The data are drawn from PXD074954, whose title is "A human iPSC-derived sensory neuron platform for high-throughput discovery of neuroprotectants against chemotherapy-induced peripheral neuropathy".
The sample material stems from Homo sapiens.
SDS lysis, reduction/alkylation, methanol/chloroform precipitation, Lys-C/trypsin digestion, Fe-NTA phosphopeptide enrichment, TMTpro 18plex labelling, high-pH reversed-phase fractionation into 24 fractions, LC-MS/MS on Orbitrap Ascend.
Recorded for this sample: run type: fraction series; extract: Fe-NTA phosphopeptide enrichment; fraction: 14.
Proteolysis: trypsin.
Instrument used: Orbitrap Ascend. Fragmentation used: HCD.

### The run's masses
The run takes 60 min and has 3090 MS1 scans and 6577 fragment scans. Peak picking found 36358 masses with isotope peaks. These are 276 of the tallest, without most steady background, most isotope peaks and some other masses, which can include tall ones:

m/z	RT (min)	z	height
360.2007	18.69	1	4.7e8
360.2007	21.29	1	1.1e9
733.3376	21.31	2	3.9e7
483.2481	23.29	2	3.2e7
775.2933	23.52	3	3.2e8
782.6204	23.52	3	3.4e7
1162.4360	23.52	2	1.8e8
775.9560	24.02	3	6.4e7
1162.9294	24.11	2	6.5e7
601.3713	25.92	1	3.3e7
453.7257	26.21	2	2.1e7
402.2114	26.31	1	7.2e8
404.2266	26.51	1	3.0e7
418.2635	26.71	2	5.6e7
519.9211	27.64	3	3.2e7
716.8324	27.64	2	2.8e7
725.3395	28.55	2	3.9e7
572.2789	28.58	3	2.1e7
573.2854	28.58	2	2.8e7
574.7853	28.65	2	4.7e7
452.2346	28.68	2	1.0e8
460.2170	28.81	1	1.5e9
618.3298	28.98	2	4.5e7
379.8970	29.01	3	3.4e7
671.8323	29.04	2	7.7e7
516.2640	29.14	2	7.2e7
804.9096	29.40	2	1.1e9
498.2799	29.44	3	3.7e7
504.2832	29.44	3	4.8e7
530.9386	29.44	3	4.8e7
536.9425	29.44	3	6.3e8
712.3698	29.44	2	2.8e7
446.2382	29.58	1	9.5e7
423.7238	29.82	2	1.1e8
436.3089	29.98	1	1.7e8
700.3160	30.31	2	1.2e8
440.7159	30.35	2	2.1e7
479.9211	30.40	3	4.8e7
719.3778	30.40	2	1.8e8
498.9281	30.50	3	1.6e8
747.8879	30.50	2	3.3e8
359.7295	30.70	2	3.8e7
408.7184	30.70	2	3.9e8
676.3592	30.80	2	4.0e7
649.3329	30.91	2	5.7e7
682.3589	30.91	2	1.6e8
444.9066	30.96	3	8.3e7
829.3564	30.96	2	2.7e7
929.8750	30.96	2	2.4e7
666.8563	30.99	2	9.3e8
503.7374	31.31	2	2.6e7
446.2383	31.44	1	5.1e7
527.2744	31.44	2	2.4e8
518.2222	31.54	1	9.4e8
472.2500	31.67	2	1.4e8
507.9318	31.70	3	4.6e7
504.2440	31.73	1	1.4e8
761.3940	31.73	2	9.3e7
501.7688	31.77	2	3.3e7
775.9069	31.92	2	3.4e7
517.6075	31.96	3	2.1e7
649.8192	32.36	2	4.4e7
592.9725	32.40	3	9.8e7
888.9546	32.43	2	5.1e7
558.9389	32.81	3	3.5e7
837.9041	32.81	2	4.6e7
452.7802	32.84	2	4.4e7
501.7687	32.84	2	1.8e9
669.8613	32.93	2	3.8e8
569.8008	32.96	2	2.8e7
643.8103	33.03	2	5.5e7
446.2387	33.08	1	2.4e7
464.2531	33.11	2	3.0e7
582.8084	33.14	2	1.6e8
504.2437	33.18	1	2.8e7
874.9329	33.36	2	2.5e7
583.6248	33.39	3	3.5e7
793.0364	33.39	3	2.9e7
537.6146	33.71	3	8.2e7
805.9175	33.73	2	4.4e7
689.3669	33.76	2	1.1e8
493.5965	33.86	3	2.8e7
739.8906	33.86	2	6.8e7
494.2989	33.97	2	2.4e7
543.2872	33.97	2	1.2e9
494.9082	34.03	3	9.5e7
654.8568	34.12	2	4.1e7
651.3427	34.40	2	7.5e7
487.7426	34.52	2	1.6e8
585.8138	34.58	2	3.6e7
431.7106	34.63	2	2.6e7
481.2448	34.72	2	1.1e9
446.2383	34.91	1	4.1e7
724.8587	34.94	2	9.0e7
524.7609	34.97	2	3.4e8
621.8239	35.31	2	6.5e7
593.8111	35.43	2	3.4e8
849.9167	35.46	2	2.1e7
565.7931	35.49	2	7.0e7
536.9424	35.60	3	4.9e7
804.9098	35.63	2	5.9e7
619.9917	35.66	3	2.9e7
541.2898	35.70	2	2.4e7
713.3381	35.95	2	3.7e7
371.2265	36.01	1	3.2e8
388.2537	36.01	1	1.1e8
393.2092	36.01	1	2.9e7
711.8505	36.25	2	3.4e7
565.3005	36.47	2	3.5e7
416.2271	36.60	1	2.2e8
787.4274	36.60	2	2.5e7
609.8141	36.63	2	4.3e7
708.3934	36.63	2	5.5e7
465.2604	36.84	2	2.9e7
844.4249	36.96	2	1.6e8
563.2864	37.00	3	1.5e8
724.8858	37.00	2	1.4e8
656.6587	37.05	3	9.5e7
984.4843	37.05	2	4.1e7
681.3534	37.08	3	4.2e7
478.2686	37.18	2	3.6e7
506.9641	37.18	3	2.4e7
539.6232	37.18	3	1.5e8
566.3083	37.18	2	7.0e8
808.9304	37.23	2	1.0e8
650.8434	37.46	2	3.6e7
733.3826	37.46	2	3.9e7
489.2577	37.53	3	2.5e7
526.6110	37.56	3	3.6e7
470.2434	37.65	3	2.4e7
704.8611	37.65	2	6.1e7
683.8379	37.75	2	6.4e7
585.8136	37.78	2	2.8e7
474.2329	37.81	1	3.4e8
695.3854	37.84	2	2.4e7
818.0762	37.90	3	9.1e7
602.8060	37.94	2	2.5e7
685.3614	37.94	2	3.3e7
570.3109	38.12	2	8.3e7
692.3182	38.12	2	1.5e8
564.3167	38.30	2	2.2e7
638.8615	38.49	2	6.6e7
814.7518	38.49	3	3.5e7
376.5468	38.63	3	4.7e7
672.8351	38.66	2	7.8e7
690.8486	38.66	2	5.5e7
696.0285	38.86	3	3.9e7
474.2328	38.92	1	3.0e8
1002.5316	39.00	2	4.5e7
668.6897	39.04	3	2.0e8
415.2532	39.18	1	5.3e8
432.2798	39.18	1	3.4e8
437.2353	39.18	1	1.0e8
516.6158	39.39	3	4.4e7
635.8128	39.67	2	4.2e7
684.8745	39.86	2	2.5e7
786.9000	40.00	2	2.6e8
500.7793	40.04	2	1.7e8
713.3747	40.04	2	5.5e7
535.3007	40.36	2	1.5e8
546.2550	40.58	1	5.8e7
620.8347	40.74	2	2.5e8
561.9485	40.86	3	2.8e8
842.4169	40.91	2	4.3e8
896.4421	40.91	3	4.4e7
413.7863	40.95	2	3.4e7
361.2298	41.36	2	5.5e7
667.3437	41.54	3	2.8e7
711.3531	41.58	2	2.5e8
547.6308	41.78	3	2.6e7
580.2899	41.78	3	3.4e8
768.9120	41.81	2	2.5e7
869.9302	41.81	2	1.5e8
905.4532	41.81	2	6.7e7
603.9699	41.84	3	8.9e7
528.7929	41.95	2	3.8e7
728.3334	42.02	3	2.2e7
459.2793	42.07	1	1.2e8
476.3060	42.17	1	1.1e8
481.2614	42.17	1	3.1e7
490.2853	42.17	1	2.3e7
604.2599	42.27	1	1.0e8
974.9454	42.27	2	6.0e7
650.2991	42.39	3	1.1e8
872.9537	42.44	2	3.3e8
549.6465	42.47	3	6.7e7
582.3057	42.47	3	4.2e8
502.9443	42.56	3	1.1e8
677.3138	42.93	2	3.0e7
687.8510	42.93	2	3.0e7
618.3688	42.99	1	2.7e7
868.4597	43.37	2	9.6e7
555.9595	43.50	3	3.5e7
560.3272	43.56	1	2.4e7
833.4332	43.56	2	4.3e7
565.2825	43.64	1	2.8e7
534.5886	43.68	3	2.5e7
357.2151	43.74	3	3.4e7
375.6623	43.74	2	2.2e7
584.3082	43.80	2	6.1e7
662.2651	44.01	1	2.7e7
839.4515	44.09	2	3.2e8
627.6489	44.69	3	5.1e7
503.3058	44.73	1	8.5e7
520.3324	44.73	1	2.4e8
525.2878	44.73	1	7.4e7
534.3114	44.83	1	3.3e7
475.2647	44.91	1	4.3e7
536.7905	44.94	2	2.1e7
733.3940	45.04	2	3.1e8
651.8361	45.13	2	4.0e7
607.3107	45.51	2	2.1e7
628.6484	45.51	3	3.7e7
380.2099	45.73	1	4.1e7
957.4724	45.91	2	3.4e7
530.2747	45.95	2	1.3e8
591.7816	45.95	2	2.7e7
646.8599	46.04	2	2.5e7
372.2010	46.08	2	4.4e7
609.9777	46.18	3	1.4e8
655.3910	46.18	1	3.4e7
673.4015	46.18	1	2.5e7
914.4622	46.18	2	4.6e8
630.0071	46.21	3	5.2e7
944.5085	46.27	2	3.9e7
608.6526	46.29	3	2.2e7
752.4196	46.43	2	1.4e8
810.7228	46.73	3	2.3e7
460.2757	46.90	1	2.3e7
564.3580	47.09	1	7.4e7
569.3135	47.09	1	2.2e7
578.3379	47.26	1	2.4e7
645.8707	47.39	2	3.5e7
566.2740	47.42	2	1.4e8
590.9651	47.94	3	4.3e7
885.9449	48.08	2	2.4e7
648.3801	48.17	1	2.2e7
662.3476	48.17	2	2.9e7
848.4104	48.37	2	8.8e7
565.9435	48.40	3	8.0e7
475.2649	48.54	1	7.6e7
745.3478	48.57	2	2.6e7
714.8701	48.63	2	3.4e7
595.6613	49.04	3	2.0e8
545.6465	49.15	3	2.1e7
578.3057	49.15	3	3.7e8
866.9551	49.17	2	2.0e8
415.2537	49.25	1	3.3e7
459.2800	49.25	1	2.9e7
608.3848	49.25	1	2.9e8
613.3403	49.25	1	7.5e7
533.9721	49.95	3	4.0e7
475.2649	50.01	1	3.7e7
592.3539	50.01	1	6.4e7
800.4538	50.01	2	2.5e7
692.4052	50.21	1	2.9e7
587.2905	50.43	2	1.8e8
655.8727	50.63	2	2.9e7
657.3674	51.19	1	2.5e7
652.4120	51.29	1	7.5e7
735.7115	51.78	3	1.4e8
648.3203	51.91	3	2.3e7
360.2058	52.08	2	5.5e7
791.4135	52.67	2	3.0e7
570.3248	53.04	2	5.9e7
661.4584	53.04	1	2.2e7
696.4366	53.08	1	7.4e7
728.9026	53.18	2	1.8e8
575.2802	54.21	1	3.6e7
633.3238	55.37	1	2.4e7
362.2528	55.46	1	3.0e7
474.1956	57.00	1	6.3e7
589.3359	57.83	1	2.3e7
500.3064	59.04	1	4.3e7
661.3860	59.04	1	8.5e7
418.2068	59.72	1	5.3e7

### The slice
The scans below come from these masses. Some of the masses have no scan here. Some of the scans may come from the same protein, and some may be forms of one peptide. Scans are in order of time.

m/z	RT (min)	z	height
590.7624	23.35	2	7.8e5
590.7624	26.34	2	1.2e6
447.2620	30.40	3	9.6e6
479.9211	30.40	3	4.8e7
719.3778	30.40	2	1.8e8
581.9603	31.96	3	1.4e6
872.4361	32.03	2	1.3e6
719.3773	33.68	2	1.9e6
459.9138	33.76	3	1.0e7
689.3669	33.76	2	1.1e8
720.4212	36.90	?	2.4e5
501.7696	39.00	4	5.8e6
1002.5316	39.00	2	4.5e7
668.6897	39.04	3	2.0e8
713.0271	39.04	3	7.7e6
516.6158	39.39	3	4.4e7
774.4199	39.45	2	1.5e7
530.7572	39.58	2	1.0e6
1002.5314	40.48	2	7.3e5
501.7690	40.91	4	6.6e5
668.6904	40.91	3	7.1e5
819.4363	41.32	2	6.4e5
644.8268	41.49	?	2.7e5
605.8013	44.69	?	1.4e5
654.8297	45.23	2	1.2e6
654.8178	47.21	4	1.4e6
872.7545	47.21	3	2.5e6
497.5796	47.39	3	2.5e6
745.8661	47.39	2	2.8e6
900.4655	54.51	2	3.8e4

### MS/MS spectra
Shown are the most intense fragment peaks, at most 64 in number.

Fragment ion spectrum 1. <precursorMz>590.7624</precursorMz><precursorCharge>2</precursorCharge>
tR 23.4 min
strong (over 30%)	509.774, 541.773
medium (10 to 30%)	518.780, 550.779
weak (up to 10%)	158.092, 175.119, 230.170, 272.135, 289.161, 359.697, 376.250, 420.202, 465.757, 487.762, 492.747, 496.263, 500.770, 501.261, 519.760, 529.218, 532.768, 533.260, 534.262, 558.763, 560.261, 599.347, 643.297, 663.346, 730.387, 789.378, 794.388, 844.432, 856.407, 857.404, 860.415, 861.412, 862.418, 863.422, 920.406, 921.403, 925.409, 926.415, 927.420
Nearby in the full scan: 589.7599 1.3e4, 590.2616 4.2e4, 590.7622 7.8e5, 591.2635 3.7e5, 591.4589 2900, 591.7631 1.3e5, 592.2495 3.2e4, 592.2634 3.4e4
Fragment matches:
y1 +R	175.119
y2 +N	289.161
y3 +M	420.202
b1 +(tmtpro)-A	376.250
y1-NH3	158.092
y2-NH3	272.135
y5-H3PO4	560.261
b4-H3PO4	663.346
b5-H3PO4	794.388
p-H3PO4++	541.773
p-CH4SO++	558.763
Candidates:
1. (tmtpro)-AM(ox)GT(ph)MNR | very high
Source protein: Charged multivesicular body protein 2a (CHMP2A, O43633)

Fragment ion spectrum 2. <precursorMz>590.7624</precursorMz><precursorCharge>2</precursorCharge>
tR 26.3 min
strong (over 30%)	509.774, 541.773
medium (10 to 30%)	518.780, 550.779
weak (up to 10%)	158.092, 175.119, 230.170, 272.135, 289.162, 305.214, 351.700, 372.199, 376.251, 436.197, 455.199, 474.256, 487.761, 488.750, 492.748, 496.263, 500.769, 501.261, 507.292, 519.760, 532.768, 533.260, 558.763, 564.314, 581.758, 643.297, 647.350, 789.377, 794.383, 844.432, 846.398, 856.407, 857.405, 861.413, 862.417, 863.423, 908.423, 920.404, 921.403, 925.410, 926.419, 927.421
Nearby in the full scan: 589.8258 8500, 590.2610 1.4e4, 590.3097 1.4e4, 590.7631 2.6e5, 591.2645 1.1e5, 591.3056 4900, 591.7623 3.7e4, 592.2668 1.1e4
The same precursor as scan 1, but 3 min later. A modification may sit on another residue here, which would move the fragments between the two sites. The peaks in common include that scan's b1, y1 and y2.
Fragment matches:
y1 +R	175.119
y2 +N	289.162
y3 +M(ox)	436.197
b1 +(tmtpro)-A	376.251
b2 +M	507.292
b3 +G	564.314
y1-NH3	158.092
y2-NH3	272.135
y3-CH4SO	372.199
b4-H3PO4	647.350
b5-H3PO4	794.383
b6-H3PO4	908.423
p-H3PO4++	541.773
p-CH4SO++	558.763
p-H2O++	581.758
intact tag	305.214
Candidates:
1. (tmtpro)-AMGT(ph)M(ox)NR | very high
Source protein: Charged multivesicular body protein 2a (CHMP2A, O43633)

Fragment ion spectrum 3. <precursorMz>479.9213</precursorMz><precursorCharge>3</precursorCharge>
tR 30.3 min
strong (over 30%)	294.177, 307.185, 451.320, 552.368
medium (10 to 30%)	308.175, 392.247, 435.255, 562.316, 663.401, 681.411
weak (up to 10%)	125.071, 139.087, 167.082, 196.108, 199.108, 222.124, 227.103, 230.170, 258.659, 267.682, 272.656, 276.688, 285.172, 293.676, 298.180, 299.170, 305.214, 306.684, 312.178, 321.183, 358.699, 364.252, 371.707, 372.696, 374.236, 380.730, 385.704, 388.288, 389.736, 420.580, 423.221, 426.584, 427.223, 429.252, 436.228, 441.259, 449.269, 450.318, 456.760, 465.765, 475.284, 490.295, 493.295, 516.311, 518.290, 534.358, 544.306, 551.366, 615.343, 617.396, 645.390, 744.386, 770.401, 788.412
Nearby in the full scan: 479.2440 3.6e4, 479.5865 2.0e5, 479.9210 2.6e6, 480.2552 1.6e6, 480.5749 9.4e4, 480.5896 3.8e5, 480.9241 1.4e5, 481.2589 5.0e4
Fragment matches:
y1 +K(tmtpro)	451.320
y2 +T	552.368
y2++	276.688
y3 +E	681.411
y4++ +P	389.736
b1 +(tmtpro)-S	392.247
b2 +T	493.295
y2-H2O	534.358
y2-H2O++	267.682
y3-H2O	663.401
y4-H2O++	380.730
b2-H2O	475.284
b3-H3PO4	562.316
b5-H3PO4	788.412
a1	364.252
intact tag	305.214
Candidates:
1. (tmtpro)-STS(ph)PETK(tmtpro) | very high
Source protein: Rho GTPase-activating protein 21 (ARHGAP21, Q5T5U3)

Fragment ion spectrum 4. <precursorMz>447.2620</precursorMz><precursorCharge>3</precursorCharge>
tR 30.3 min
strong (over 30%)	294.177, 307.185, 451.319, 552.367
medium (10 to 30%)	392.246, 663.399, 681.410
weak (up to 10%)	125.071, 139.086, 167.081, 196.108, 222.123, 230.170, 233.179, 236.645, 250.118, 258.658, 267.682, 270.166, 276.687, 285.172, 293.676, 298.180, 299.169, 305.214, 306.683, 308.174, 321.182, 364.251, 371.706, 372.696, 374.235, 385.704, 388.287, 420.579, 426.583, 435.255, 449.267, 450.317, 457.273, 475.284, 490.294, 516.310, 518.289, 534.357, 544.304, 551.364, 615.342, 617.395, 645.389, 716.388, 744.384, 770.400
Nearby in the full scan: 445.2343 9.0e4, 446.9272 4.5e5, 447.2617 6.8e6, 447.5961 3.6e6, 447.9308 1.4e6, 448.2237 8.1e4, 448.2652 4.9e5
Against scan 3, the neutral mass is about 97.98 Da lighter. Shared peaks include that scan's b1, y1, y2, y2++ and y3.
Fragment matches:
y1 +K(tmtpro)	451.319
y2 +T	552.367
y2++	276.687
y3 +E	681.410
b1 +(tmtpro)-S	392.246
b2 +T(-h2o)	475.284
y2-H2O	534.357
y2-H2O++	267.682
y3-H2O	663.399
b2-H2O	457.273
b3-H2O	544.304
b5-H2O	770.400
a1	364.251
intact tag	305.214
Candidates:
1. (tmtpro)-ST(-h2o)SPETK(tmtpro) | moderate
2. (tmtpro)-STS(-h2o)PETK(tmtpro) | very low
3. (tmtpro)-S(-h2o)TSPETK(tmtpro) | very low
The site of the modification is ambiguous.
Source protein: Rho GTPase-activating protein 21 (ARHGAP21, Q5T5U3)

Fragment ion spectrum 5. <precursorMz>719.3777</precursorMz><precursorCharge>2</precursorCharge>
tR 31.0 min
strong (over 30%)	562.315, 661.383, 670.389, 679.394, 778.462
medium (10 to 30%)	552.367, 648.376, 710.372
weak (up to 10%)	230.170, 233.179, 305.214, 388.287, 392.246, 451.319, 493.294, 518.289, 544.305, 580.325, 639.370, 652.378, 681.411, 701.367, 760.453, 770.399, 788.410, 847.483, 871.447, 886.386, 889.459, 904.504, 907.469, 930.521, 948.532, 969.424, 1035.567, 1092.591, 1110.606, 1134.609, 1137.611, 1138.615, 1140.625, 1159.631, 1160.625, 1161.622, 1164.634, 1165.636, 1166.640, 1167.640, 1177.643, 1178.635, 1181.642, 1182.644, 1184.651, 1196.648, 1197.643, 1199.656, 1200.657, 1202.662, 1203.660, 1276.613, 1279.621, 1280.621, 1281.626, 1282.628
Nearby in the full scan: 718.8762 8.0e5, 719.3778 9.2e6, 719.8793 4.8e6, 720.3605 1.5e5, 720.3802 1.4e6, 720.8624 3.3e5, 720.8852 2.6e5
The same neutral mass as scan 3, at another charge. The peaks in common include scan 3's b1, b2, y1, y2 and y3.
Fragment matches:
y1 +K(tmtpro)	451.319
y2 +T	552.367
y3 +E	681.411
y4 +P	778.462
b1 +(tmtpro)-S	392.246
b2 +T	493.294
b5 +S(ph)PE	886.386
y4-H2O	760.453
y5-H3PO4	847.483
y6-H3PO4	948.532
b3-H3PO4	562.315
b5-H3PO4	788.410
b6-H3PO4	889.459
b6-H2O	969.424
p-H3PO4++	670.389
p-H2O++	710.372
intact tag	305.214
Candidates:
1. (tmtpro)-STS(ph)PETK(tmtpro) | very high
Source protein: Rho GTPase-activating protein 21 (ARHGAP21, Q5T5U3)

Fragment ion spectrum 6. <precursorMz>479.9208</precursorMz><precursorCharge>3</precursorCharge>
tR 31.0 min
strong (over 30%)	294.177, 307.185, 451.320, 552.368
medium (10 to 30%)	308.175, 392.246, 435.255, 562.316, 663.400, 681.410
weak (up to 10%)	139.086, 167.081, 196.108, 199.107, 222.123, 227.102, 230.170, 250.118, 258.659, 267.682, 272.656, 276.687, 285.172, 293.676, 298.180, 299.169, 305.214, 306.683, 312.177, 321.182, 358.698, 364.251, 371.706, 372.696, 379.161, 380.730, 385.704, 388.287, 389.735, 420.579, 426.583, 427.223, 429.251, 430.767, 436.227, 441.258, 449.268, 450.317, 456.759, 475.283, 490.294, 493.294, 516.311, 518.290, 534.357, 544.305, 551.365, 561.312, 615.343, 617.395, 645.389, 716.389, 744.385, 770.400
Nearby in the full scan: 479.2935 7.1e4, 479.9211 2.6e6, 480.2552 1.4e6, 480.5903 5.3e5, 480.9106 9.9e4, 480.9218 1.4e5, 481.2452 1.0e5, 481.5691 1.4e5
The same neutral mass as scan 5, in a different charge state and at about the same time. The peaks in common include scan 5's b1, b2, y1, y2 and y3.
Fragment matches:
y1 +K(tmtpro)	451.320
y2 +T	552.368
y2++	276.687
y3 +E	681.410
y4++ +P	389.735
b1 +(tmtpro)-S	392.246
b2 +T	493.294
y2-H2O	534.357
y2-H2O++	267.682
y3-H2O	663.400
y4-H2O++	380.730
b2-H2O	475.283
b3-H3PO4	562.316
a1	364.251
intact tag	305.214
Candidates:
1. (tmtpro)-STS(ph)PETK(tmtpro) | very high
Source protein: Rho GTPase-activating protein 21 (ARHGAP21, Q5T5U3)

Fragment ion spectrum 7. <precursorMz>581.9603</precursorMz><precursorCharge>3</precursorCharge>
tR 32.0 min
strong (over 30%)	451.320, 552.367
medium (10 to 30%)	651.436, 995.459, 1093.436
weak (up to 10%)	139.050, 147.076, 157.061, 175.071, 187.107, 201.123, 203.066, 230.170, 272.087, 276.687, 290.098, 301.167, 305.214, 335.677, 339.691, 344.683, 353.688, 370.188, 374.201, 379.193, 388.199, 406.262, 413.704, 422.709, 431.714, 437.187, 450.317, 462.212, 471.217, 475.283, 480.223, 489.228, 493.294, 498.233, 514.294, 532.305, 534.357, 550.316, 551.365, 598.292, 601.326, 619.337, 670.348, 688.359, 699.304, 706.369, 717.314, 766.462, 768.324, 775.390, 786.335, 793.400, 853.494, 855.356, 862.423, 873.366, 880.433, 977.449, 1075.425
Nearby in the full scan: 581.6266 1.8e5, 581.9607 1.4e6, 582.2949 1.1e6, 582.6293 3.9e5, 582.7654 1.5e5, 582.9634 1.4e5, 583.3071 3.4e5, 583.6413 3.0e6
Fragment matches:
y1 +K(tmtpro)	451.320
y2 +T	552.367
y2++	276.687
y3 +V	651.436
y4 +D	766.462
y5 +S	853.494
b1 +(tmtpro)-T	406.262
b2 +S	493.294
b3 +G	550.316
b4 +S(ph)	717.314
b8	1093.436
y2-H2O	534.357
b2-H2O	475.283
b3-H2O	532.305
b4-H3PO4	619.337
b4-H2O	699.304
b5-H3PO4	706.369
b5-H2O	786.335
b6-H3PO4	793.400
b6-H2O	873.366
b7-H3PO4	880.433
b8-H3PO4	995.459
b8-H2O	1075.425
internal SS-CO	147.076
internal SS-H2O	157.061
internal SS	175.071
internal VT	201.123
internal SD	203.066
internal SSD-H2O	272.087
internal SSD	290.098
intact tag	305.214
Candidates:
1. (tmtpro)-TSGS(ph)SSSDVTK(tmtpro) | high
2. (tmtpro)-TS(ph)GSSSSDVTK(tmtpro) | very low
The site of the modification is ambiguous.
Source protein: Cytospin-B (SPECC1, Q5M775)

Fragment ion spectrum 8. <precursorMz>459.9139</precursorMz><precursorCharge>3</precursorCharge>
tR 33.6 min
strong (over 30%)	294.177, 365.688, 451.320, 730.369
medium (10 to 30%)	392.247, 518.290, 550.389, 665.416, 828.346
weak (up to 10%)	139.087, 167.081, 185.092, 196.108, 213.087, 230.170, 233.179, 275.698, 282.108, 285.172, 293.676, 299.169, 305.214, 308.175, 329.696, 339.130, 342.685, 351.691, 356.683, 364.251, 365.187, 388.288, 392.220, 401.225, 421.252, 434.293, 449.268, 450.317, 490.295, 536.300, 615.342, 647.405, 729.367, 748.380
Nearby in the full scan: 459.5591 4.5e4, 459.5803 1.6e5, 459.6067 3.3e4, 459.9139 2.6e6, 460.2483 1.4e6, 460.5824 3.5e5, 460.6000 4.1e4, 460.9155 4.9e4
Fragment matches:
y1 +K(tmtpro)	451.320
y2 +V	550.389
y2++	275.698
y3 +D	665.416
b1 +(tmtpro)-S	392.247
b2 +G	449.268
b5 +S(ph)PD	828.346
y1-NH3	434.293
y3-H2O	647.405
b3-H3PO4	518.290
b4-H3PO4	615.342
b5-H3PO4	730.369
a1	364.251
internal PD-CO	185.092
internal PD	213.087
intact tag	305.214
Candidates:
1. (tmtpro)-SGS(ph)PDVK(tmtpro) | very high
Source protein: DNA-binding protein SATB2 (SATB2, Q9UPW6)

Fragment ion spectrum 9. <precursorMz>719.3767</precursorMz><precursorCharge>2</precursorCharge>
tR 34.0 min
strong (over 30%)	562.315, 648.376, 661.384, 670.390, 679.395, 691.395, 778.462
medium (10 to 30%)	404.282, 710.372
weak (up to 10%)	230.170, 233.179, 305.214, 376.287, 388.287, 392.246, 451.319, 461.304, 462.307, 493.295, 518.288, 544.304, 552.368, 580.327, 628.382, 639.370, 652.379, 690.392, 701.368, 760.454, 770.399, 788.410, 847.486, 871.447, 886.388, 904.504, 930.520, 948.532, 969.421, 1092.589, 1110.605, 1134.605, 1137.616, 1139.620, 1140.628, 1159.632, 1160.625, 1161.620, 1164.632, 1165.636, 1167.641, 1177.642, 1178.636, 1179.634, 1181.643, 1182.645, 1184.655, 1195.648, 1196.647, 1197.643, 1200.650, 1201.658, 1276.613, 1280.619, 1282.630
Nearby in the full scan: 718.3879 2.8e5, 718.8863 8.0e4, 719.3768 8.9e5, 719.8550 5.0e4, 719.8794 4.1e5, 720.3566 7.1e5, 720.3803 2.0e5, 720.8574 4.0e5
Same neutral mass as scan 6, at another charge, but 3 min later. Shared peaks include scan 6's b1, b2, y1 and y2.
Fragment matches:
y1 +K(tmtpro)	451.319
y2 +T	552.368
y4 +PE	778.462
b1 +(tmtpro)-S	392.246
b2 +T	493.295
b5 +S(ph)PE	886.388
y4-H2O	760.454
y5-H3PO4	847.486
y6-H3PO4	948.532
b3-H3PO4	562.315
b5-H3PO4	788.410
b6-H2O	969.421
p-H3PO4++	670.390
p-H2O++	710.372
intact tag	305.214
Candidates:
1. (tmtpro)-STS(ph)PETK(tmtpro) | very high
Source protein: Rho GTPase-activating protein 21 (ARHGAP21, Q5T5U3)

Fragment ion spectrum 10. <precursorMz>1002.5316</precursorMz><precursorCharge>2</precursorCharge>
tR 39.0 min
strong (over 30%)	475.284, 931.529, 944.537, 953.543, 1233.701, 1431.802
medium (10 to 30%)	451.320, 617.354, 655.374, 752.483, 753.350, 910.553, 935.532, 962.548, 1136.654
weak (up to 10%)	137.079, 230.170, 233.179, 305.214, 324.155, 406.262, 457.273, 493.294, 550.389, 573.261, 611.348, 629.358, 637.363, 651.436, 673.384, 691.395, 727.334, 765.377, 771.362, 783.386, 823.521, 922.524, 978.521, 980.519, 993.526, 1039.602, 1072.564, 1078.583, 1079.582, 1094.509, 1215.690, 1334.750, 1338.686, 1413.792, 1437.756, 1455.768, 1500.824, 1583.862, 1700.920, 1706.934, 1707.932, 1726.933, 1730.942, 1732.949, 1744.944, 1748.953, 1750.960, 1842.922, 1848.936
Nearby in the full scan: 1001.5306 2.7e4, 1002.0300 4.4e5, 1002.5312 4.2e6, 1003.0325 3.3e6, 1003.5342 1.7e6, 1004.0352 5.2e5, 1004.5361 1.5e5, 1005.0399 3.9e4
Fragment matches:
y1 +K(tmtpro)	451.320
y2 +V	550.389
y3 +T	651.436
y4 +T	752.483
y5 +A	823.521
y6 +S	910.553
y7 +E	1039.602
y8 +P	1136.654
y9 +P	1233.701
y9++	617.354
y10 +T	1334.750
y11 +P	1431.802
b1 +(tmtpro)-T	406.262
b2 +S(ph)	573.261
b4 +PT	771.362
b7 +PPE	1094.509
y9-H2O	1215.690
y11-H2O	1413.792
y12-H3PO4	1500.824
b2-H3PO4	475.284
b4-H3PO4	673.384
b4-H2O	753.350
b12-H3PO4	1455.768
p-H3PO4++	953.543
p-H2O++	993.526
internal PPE	324.155
intact tag	305.214
Candidates:
1. (tmtpro)-TS(ph)PTPPESATTVK(tmtpro) | very high
Source protein: Cytospin-B (SPECC1, Q5M775)

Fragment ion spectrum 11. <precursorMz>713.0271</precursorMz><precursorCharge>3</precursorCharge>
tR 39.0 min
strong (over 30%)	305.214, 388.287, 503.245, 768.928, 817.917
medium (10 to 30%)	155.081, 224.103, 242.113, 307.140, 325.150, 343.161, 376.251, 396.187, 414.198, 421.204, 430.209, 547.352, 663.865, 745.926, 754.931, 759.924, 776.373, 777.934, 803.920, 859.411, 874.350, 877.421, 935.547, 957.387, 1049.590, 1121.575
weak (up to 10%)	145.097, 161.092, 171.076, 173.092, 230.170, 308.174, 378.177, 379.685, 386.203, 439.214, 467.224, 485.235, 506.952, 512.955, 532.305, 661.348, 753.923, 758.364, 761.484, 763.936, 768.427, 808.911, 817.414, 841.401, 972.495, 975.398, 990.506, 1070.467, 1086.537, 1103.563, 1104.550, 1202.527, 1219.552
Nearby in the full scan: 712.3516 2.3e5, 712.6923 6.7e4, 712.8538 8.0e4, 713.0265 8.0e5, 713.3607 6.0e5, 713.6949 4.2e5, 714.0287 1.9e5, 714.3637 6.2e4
Fragment matches:
y2 +AA	161.092
y6	503.245
y7 +K(tmtpro)	935.547
y8 +N	1049.590
b1 +(tmtpro)-A	376.251
b5	874.350
b6 +T	975.398
b8 +LN	1202.527
b9++ +K(tmtpro)	817.917
y6-H2O	485.235
b3-H3PO4	532.305
b4-H3PO4	661.348
b5-H3PO4	776.373
b6-H3PO4	877.421
b6-H2O	957.387
b7-H3PO4	990.506
b7-H2O	1070.467
b8-H3PO4	1104.550
b9-H3PO4++	768.928
b9-H2O++	808.911
internal TA-CO	145.097
internal PG	155.081
internal TA	173.092
internal PGS-H2O	224.103
internal PGS	242.113
internal PGST	343.161
internal PGSTA	414.198
internal NK(tmtpro)	547.352
internal TLNK(tmtpro)	761.484
intact tag	305.214
Candidates:
1. (tmtpro)-ASS(ph)EDTLNK(tmtpro)PGSTAA | low
2. (tmtpro)-AS(ph)SEDTLNK(tmtpro)PGSTAA | low
The site of the modification is ambiguous.
Source protein: Cytospin-B (SPECC1, Q5M775)

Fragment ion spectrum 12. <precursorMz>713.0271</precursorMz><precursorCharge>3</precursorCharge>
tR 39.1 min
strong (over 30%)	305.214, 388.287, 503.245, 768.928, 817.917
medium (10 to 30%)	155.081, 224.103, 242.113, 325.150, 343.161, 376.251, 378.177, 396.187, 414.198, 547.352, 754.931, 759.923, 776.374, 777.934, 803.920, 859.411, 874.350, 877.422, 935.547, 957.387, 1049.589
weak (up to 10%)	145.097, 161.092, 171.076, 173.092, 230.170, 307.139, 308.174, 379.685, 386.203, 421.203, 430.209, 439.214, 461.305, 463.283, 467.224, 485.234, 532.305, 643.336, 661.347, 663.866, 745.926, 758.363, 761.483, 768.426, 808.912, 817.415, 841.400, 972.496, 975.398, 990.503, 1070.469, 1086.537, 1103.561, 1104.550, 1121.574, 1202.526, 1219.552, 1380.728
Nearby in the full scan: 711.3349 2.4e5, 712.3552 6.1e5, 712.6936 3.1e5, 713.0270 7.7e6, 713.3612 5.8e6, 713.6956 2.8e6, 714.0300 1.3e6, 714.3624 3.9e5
Fragment matches:
y2 +AA	161.092
y6	503.245
y7 +K(tmtpro)	935.547
y8 +N	1049.589
b1 +(tmtpro)-A	376.251
b2 +S	463.283
b5 +S(ph)ED	874.350
b6 +T	975.398
b8 +LN	1202.526
b9++ +K(tmtpro)	817.917
y6-H2O	485.234
b3-H3PO4	532.305
b4-H3PO4	661.347
b5-H3PO4	776.374
b6-H3PO4	877.422
b6-H2O	957.387
b7-H3PO4	990.503
b7-H2O	1070.469
b8-H3PO4	1104.550
b9-H3PO4++	768.928
b9-H2O++	808.912
internal TA-CO	145.097
internal PG	155.081
internal TA	173.092
internal PGS-H2O	224.103
internal PGS	242.113
internal PGST	343.161
internal PGSTA	414.198
internal NK(tmtpro)	547.352
internal TLNK(tmtpro)	761.483
intact tag	305.214
Candidates:
1. (tmtpro)-ASS(ph)EDTLNK(tmtpro)PGSTAA | high
Source protein: Cytospin-B (SPECC1, Q5M775)

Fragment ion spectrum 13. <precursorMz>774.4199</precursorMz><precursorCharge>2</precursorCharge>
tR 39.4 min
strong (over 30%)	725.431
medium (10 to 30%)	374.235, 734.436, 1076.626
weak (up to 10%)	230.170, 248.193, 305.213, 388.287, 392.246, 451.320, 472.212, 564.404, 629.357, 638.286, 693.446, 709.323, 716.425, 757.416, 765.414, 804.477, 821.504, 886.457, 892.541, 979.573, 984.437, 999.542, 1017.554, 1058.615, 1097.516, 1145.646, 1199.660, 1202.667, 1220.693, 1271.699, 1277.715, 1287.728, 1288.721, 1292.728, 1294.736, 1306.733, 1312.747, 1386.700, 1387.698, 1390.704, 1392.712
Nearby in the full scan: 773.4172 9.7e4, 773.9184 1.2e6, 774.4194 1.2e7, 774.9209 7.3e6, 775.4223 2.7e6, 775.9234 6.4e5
Fragment matches:
y1 +K(tmtpro)	451.320
y2 +L	564.404
y3 +E	693.446
y4 +Q	821.504
y5 +A	892.541
y6 +S	979.573
y7 +P	1076.626
b1 +(tmtpro)-S(ph)	472.212
b6	984.437
b7 +L	1097.516
y4-NH3	804.477
y7-H2O	1058.615
b3-H2O	638.286
b4-H3PO4	629.357
b4-H2O	709.323
b5-H3PO4	757.416
b6-H3PO4	886.457
b7-H3PO4	999.542
p-H3PO4++	725.431
p-H2O++	765.414
intact tag	305.213
Candidates:
1. (tmtpro)-S(ph)PSAQELK(tmtpro) | very high
Source protein: E3 ubiquitin-protein ligase CHIP (STUB1, Q9UNE7) (or a close relative)

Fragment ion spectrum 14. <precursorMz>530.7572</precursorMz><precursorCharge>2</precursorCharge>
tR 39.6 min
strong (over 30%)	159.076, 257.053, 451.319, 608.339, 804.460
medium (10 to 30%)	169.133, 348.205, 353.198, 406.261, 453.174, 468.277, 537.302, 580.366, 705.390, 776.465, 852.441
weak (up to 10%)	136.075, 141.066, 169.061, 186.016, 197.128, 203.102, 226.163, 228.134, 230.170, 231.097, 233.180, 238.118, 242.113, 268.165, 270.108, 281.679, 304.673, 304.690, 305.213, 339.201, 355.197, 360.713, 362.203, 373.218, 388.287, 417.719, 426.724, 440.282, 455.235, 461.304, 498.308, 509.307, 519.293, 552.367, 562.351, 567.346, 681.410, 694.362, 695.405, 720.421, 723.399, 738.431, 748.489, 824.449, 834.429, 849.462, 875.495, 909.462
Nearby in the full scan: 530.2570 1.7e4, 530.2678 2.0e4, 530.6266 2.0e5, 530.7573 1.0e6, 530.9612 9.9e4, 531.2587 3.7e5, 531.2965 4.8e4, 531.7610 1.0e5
Fragment matches:
y1 +S(ph)	186.016
y2 +A	257.053
y4 +PV	453.174
b1 +(tmtpro)-T	406.261
b2 +M	537.302
b3 +A	608.339
b4 +P	705.390
b5 +V	804.460
b6 +A	875.495
y2-H3PO4	159.076
y4-H3PO4	355.197
b2-H2O	519.293
a2	509.307
a5	776.465
internal PV-CO	169.133
internal PV	197.128
internal APV	268.165
internal APVA	339.201
intact tag	305.213
Candidates:
1. (tmtpro)-TMAPVAS(ph) | very high
Source protein: Replication factor C subunit 2 (RFC2, P35250)

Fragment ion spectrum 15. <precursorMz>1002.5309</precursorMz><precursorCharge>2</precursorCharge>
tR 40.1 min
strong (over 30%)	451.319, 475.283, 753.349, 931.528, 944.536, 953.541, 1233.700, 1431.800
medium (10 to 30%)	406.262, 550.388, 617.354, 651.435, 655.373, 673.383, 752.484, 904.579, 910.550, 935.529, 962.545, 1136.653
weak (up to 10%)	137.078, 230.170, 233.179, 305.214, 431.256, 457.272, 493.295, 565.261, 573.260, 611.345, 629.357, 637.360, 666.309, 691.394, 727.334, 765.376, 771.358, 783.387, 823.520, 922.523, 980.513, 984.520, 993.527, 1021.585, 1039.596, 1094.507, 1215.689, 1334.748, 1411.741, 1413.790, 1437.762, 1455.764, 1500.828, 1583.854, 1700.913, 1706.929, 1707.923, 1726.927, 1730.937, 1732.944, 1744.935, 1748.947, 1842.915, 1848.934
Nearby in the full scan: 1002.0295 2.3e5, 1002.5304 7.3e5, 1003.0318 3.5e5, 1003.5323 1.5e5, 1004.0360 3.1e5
The same precursor as scan 10. Shared peaks include that scan's y5, y6, y7, y8, y9, y9++, y10 and y11.
Fragment matches:
y1 +K(tmtpro)	451.319
y2 +V	550.388
y3 +T	651.435
y4 +T	752.484
y5 +A	823.520
y6 +S	910.550
y7 +E	1039.596
y8 +P	1136.653
y9 +P	1233.700
y9++	617.354
y10 +T	1334.748
y11 +P	1431.800
b1 +(tmtpro)-T	406.262
b2 +S(ph)	573.260
b4 +PT	771.358
b7 +PPE	1094.507
y7-H2O	1021.585
y9-H2O	1215.689
y11-H2O	1413.790
y12-H3PO4	1500.828
b2-H3PO4	475.283
b4-H3PO4	673.383
b4-H2O	753.349
b12-H3PO4	1455.764
p-H3PO4++	953.541
p-H2O++	993.527
intact tag	305.214
Candidates:
1. (tmtpro)-TS(ph)PTPPESATTVK(tmtpro) | very high
Source protein: Cytospin-B (SPECC1, Q5M775)

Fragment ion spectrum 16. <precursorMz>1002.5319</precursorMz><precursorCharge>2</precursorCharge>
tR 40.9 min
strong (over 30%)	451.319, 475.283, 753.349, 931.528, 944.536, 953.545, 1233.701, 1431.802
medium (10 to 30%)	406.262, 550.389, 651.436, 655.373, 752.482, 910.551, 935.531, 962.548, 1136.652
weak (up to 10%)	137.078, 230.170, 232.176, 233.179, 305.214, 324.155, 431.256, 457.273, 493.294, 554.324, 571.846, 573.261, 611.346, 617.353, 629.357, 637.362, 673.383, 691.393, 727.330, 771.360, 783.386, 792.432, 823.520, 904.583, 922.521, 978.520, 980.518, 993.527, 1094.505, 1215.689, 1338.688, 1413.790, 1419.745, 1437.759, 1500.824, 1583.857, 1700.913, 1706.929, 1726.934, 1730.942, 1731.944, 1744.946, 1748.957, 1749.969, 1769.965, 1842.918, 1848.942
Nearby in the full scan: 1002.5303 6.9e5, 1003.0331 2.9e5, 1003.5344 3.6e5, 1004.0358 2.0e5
Same precursor as scan 10, but 2 min later. Recurring here: scan 10's y3, y4, y5, y6, y8, y9, y9++ and y11.
Fragment matches:
y1 +K(tmtpro)	451.319
y2 +V	550.389
y3 +T	651.436
y4 +T	752.482
y5 +A	823.520
y6 +S	910.551
y8 +PE	1136.652
y9 +P	1233.701
y9++	617.353
y11 +PT	1431.802
b1 +(tmtpro)-T	406.262
b2 +S(ph)	573.261
b4 +PT	771.360
b7 +PPE	1094.505
y9-H2O	1215.689
y11-H2O	1413.790
y12-H3PO4	1500.824
b2-H3PO4	475.283
b4-H3PO4	673.383
b4-H2O	753.349
p-H3PO4++	953.545
p-H2O++	993.527
internal PPE	324.155
intact tag	305.214
Candidates:
1. (tmtpro)-TS(ph)PTPPESATTVK(tmtpro) | very high
Source protein: Cytospin-B (SPECC1, Q5M775)

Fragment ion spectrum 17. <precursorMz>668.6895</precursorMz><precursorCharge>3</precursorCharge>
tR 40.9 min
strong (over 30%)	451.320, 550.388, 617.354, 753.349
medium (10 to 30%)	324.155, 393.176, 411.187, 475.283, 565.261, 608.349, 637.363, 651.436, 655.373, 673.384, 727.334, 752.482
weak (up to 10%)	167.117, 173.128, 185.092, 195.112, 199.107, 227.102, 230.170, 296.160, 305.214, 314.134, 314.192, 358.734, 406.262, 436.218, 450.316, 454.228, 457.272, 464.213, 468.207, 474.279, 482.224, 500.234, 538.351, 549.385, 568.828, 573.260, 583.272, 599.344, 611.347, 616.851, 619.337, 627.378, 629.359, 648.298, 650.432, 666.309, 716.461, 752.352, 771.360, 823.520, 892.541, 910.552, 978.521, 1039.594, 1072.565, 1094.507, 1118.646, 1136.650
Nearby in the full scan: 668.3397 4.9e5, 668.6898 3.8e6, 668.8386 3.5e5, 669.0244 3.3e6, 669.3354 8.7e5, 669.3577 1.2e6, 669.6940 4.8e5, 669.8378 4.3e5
Same neutral mass as scan 15, at another charge. The peaks in common include that scan's y2, y3, y4, y5, y6, y7, y8 and y9++.
Fragment matches:
y1 +K(tmtpro)	451.320
y2 +V	550.388
y3 +T	651.436
y4 +T	752.482
y5 +A	823.520
y6 +S	910.552
y7 +E	1039.594
y8 +P	1136.650
y8++	568.828
y9++ +P	617.354
b1 +(tmtpro)-T	406.262
b2 +S(ph)	573.260
b4 +PT	771.360
b7 +PPE	1094.507
y6-H2O	892.541
y8-H2O	1118.646
y9-H2O++	608.349
b2-H3PO4	475.283
b4-H3PO4	673.384
b4-H2O	753.349
internal PP-CO	167.117
internal PP	195.112
internal PT	199.107
internal PE	227.102
internal PTP	296.160
internal PES	314.134
internal PPE	324.155
internal PPES	411.187
internal PPESA	482.224
internal PPESAT	583.272
intact tag	305.214
Candidates:
1. (tmtpro)-TS(ph)PTPPESATTVK(tmtpro) | very high
Source protein: Cytospin-B (SPECC1, Q5M775)

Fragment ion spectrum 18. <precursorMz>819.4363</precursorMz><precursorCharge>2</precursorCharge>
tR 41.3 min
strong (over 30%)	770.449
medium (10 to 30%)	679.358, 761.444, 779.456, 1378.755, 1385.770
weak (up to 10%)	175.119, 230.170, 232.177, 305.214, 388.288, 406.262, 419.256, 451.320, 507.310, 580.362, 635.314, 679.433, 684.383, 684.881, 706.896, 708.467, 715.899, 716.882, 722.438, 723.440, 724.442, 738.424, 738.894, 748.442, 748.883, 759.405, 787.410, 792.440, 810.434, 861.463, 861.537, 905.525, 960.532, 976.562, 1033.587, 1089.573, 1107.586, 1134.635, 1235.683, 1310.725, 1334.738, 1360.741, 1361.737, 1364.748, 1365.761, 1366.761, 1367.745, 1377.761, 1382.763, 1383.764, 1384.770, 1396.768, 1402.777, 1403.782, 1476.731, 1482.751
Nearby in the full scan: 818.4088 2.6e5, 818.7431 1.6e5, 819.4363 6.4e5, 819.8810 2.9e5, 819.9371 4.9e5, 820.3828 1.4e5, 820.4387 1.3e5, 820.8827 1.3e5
Fragment matches:
y1 +K(tmtpro)	451.320
y2 +E	580.362
y3 +V	679.433
b1 +(tmtpro)-T	406.262
b2 +T	507.310
b4 +GD	679.358
b5 +I	792.440
y5-H3PO4	861.537
y6-H3PO4	976.562
y7-H3PO4	1033.587
y8-H3PO4	1134.635
b6-H3PO4	861.463
b7-H3PO4	960.532
b8-H3PO4	1089.573
p-H3PO4++	770.449
p-H2O++	810.434
intact tag	305.214
Candidates:
1. (tmtpro)-TTGDIS(ph)VEK(tmtpro) | very high
Source protein: Serine/threonine-protein kinase N1 (PKN1, Q16512)

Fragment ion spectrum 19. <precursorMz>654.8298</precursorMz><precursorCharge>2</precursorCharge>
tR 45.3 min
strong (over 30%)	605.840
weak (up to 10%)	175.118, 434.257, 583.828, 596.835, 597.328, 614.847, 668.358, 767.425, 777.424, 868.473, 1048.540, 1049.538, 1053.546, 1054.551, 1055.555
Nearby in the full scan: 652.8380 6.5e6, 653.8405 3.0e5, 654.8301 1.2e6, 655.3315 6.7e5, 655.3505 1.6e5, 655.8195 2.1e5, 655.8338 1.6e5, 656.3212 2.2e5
Fragment matches:
y1 +R	175.118
b1 +(tmtpro)-E	434.257
b3 +FS	668.358
b4 +V	767.425
b5 +T	868.473
y7-H3PO4	777.424
p-H3PO4++	605.840
Candidates:
1. (tmtpro)-EFSVTVS(ph)R | high
Source protein: Cytospin-B (SPECC1, Q5M775)

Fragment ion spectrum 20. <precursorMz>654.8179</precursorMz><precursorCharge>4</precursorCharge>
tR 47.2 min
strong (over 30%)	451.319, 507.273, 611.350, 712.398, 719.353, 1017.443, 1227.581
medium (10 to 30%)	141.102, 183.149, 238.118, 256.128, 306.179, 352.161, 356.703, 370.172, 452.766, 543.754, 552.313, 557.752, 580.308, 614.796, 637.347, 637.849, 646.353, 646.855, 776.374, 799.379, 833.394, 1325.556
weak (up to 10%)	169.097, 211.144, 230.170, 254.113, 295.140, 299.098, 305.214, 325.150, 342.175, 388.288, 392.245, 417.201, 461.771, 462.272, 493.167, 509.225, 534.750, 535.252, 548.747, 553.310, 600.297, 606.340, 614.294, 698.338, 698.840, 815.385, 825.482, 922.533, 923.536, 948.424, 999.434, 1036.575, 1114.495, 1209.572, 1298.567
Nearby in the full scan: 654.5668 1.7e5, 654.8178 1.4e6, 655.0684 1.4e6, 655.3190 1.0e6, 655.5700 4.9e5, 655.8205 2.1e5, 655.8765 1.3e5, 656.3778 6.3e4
Fragment matches:
y1 +K(tmtpro)	451.319
y2 +C(cam)	611.350
y2++	306.179
y3 +T	712.398
y3++	356.703
y4 +L	825.482
y5 +P	922.533
y5++	461.771
y7 +GG	1036.575
y10++ +PAS	646.353
b1 +(tmtpro)-S	392.245
b2 +D	507.273
b4 +PD	719.353
b5 +G	776.374
b6 +G	833.394
b7 +D	948.424
b10 +S(ph)PL	1325.556
y5-H2O++	452.766
y10-H2O++	637.347
b6-H2O	815.385
b8-H3PO4	1017.443
b9-H3PO4	1114.495
b10-H3PO4	1227.581
internal PA-CO	141.102
internal PA	169.097
internal PL-CO	183.149
internal PL	211.144
internal PAS-H2O	238.118
internal PAS	256.128
internal PASGG	370.172
internal DS(ph)PL	493.167
intact tag	305.214
y10-H2O++ iso1	637.849
y10++ iso1	646.855
Candidates:
1. (tmtpro)-SDPDGGDS(ph)PLPASGGPLTC(cam)K(tmtpro) | very high
Source protein: Zinc finger protein 687 (ZNF687, Q8N1G0)

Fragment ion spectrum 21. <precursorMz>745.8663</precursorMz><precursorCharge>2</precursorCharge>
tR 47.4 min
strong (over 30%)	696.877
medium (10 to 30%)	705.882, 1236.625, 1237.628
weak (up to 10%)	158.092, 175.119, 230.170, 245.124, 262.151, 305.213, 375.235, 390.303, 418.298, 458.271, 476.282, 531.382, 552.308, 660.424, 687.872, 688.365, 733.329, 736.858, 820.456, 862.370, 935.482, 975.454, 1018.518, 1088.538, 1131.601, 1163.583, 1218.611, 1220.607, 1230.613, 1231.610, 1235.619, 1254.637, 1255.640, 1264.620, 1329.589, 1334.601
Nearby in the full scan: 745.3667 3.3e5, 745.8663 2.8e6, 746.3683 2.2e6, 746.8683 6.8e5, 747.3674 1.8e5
Fragment matches:
y1 +R	175.119
y2 +S	262.151
y3 +L	375.235
b1 +(tmtpro)-L	418.298
b2 +I	531.382
b3 +E	660.424
b4 +C(cam)	820.456
b5 +D	935.482
y1-NH3	158.092
y2-NH3	245.124
y4-H3PO4	458.271
y6-H3PO4	733.329
y7-H3PO4	862.370
y8-H3PO4	975.454
b6-H3PO4	1018.518
b7-H3PO4	1131.601
a1	390.303
p-H3PO4++	696.877
p-H2O++	736.858
intact tag	305.213
Candidates:
1. (tmtpro)-LIEC(cam)DT(ph)LSR | very high
Source protein: Rho GTPase-activating protein 21 (ARHGAP21, Q5T5U3)

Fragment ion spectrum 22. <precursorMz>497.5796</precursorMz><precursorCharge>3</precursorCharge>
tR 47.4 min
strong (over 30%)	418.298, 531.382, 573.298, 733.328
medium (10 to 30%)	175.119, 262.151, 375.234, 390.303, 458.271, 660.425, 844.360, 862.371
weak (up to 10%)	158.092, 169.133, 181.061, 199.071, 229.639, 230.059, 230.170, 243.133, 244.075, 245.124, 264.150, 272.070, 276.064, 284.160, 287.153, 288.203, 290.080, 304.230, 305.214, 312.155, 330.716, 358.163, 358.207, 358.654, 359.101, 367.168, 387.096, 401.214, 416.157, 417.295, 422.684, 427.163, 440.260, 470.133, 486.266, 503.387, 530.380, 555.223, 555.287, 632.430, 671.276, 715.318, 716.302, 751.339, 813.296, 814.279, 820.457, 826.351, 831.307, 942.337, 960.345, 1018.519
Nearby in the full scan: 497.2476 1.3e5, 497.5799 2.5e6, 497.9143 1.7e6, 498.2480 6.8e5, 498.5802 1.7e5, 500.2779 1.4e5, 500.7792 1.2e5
The same neutral mass as scan 21, in a different charge state and at about the same time. The peaks in common include that scan's b1, b2, b3, b4, y1, y2 and y3.
Fragment matches:
y1 +R	175.119
y2 +S	262.151
y3 +L	375.234
y5 +DT(ph)	671.276
y6 +C(cam)	831.307
y6++	416.157
y7 +E	960.345
b1 +(tmtpro)-L	418.298
b2 +I	531.382
b3 +E	660.425
b4 +C(cam)	820.457
y1-NH3	158.092
y2-NH3	245.124
y3-NH3	358.207
y4-H3PO4	458.271
y4-H3PO4++	229.639
y5-H3PO4	573.298
y5-H3PO4++	287.153
y6-H3PO4	733.328
y6-H2O	813.296
y6-NH3	814.279
y6-H3PO4++	367.168
y7-H3PO4	862.371
y7-H2O	942.337
b6-H3PO4	1018.519
a1	390.303
a2	503.387
a3	632.430
internal IE	243.133
internal EC(cam)-H2O	272.070
internal C(cam)D	276.064
internal EC(cam)	290.080
intact tag	305.214
Candidates:
1. (tmtpro)-LIEC(cam)DT(ph)LSR | very high
Source protein: Rho GTPase-activating protein 21 (ARHGAP21, Q5T5U3)

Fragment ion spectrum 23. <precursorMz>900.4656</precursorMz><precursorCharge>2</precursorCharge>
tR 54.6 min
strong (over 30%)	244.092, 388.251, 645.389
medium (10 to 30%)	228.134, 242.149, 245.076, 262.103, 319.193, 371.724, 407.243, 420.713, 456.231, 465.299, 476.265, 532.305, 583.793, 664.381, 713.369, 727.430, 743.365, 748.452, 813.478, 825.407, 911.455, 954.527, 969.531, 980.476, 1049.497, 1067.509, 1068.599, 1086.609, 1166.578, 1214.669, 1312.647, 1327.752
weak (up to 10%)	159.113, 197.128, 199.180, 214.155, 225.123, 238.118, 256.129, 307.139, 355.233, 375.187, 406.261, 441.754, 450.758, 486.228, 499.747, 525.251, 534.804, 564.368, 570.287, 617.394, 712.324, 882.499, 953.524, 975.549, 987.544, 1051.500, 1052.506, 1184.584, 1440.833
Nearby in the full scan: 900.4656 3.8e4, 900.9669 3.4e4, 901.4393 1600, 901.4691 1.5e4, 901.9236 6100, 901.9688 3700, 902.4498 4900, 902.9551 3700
Fragment matches:
y2 +QD	262.103
y3 +L	375.187
b1 +(tmtpro)-T	406.261
b4 +GS(ph)L	743.365
b6 +PA	911.455
b9 +SSV	1184.584
b10 +Q	1312.647
y2-H2O	244.092
y2-NH3	245.076
b3-H3PO4	532.305
b4-H3PO4	645.389
b6-H3PO4	813.478
b7-H2O	980.476
b8-H3PO4	987.544
b8-H2O	1067.509
b9-H3PO4	1086.609
b9-H2O	1166.578
b10-H3PO4	1214.669
b11-H3PO4	1327.752
b12-H3PO4	1440.833
internal QL-CO	214.155
internal VQ	228.134
internal PAS-H2O	238.118
internal QL	242.149
internal PAS	256.129
internal QLL	355.233
internal PASSVQ	570.287
Candidates:
1. (tmtpro)-TGS(ph)LPASSVQLLQD | low
2. (tmtpro)-T(ph)GSLPASSVQLLQD | very low
The site of the modification is ambiguous.
Source protein: Arf-GAP with SH3 domain, ANK repeat and PH domain-containing protein 3 (ASAP3, Q8TDY4)

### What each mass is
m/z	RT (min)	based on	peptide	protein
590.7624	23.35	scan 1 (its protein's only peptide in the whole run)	(tmtpro)-AM(ox)GT(ph)MNR	CHMP2A (rests on one peptide)
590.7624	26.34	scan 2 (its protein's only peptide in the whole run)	(tmtpro)-AMGT(ph)M(ox)NR	CHMP2A (rests on one peptide)
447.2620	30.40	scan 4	(tmtpro)-ST(-h2o)SPETK(tmtpro) (site uncertain)	ARHGAP21
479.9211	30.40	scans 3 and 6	(tmtpro)-STS(ph)PETK(tmtpro)	ARHGAP21
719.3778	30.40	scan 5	(tmtpro)-STS(ph)PETK(tmtpro)	ARHGAP21
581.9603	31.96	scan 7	(tmtpro)-TSGS(ph)SSSDVTK(tmtpro) (site uncertain)	SPECC1
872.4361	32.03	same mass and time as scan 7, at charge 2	(tmtpro)-TSGS(ph)SSSDVTK(tmtpro) (site uncertain)	SPECC1
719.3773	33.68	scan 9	(tmtpro)-STS(ph)PETK(tmtpro)	ARHGAP21
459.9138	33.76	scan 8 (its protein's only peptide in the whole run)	(tmtpro)-SGS(ph)PDVK(tmtpro)	SATB2 (rests on one peptide)
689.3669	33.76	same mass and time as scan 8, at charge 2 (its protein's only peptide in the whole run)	(tmtpro)-SGS(ph)PDVK(tmtpro)	SATB2 (rests on one peptide)
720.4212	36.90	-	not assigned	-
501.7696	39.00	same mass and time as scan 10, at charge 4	(tmtpro)-TS(ph)PTPPESATTVK(tmtpro)	SPECC1
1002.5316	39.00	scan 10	(tmtpro)-TS(ph)PTPPESATTVK(tmtpro)	SPECC1
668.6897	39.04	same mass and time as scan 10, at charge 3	(tmtpro)-TS(ph)PTPPESATTVK(tmtpro)	SPECC1
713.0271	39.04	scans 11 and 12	(tmtpro)-ASS(ph)EDTLNK(tmtpro)PGSTAA	SPECC1
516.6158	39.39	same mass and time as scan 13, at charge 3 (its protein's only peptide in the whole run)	(tmtpro)-S(ph)PSAQELK(tmtpro)	STUB1 (or a close relative) (rests on one peptide)
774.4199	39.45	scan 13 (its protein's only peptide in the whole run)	(tmtpro)-S(ph)PSAQELK(tmtpro)	STUB1 (or a close relative) (rests on one peptide)
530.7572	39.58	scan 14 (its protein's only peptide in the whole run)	(tmtpro)-TMAPVAS(ph)	RFC2 (rests on one peptide)
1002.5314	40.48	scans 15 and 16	(tmtpro)-TS(ph)PTPPESATTVK(tmtpro)	SPECC1
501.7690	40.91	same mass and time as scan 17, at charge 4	(tmtpro)-TS(ph)PTPPESATTVK(tmtpro)	SPECC1
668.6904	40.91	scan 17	(tmtpro)-TS(ph)PTPPESATTVK(tmtpro)	SPECC1
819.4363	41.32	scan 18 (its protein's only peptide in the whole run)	(tmtpro)-TTGDIS(ph)VEK(tmtpro)	PKN1 (rests on one peptide)
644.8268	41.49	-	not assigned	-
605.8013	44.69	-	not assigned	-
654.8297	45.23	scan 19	(tmtpro)-EFSVTVS(ph)R	SPECC1
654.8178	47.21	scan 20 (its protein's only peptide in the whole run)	(tmtpro)-SDPDGGDS(ph)PLPASGGPLTC(cam)K(tmtpro)	ZNF687 (rests on one peptide)
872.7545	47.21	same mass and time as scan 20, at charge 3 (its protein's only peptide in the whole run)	(tmtpro)-SDPDGGDS(ph)PLPASGGPLTC(cam)K(tmtpro)	ZNF687 (rests on one peptide)
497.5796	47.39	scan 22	(tmtpro)-LIEC(cam)DT(ph)LSR	ARHGAP21
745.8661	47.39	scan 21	(tmtpro)-LIEC(cam)DT(ph)LSR	ARHGAP21
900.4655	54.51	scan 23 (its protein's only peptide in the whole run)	(tmtpro)-TGS(ph)LPASSVQLLQD (site uncertain)	ASAP3 (rests on one peptide)

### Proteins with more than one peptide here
- Scans 3, 4, 5, 6, 9, 21 and 22: 2 peptides of Rho GTPase-activating protein 21 (ARHGAP21, Q5T5U3). These scans cover residues 1566-1572 and 1697-1705 of its 1958 residues.
- Scans 7, 10, 11, 12, 15, 16, 17 and 19: 4 peptides of Cytospin-B (SPECC1, Q5M775). These scans cover residues 53-67, 110-117, 311-321 and 809-821 of its 1068 residues.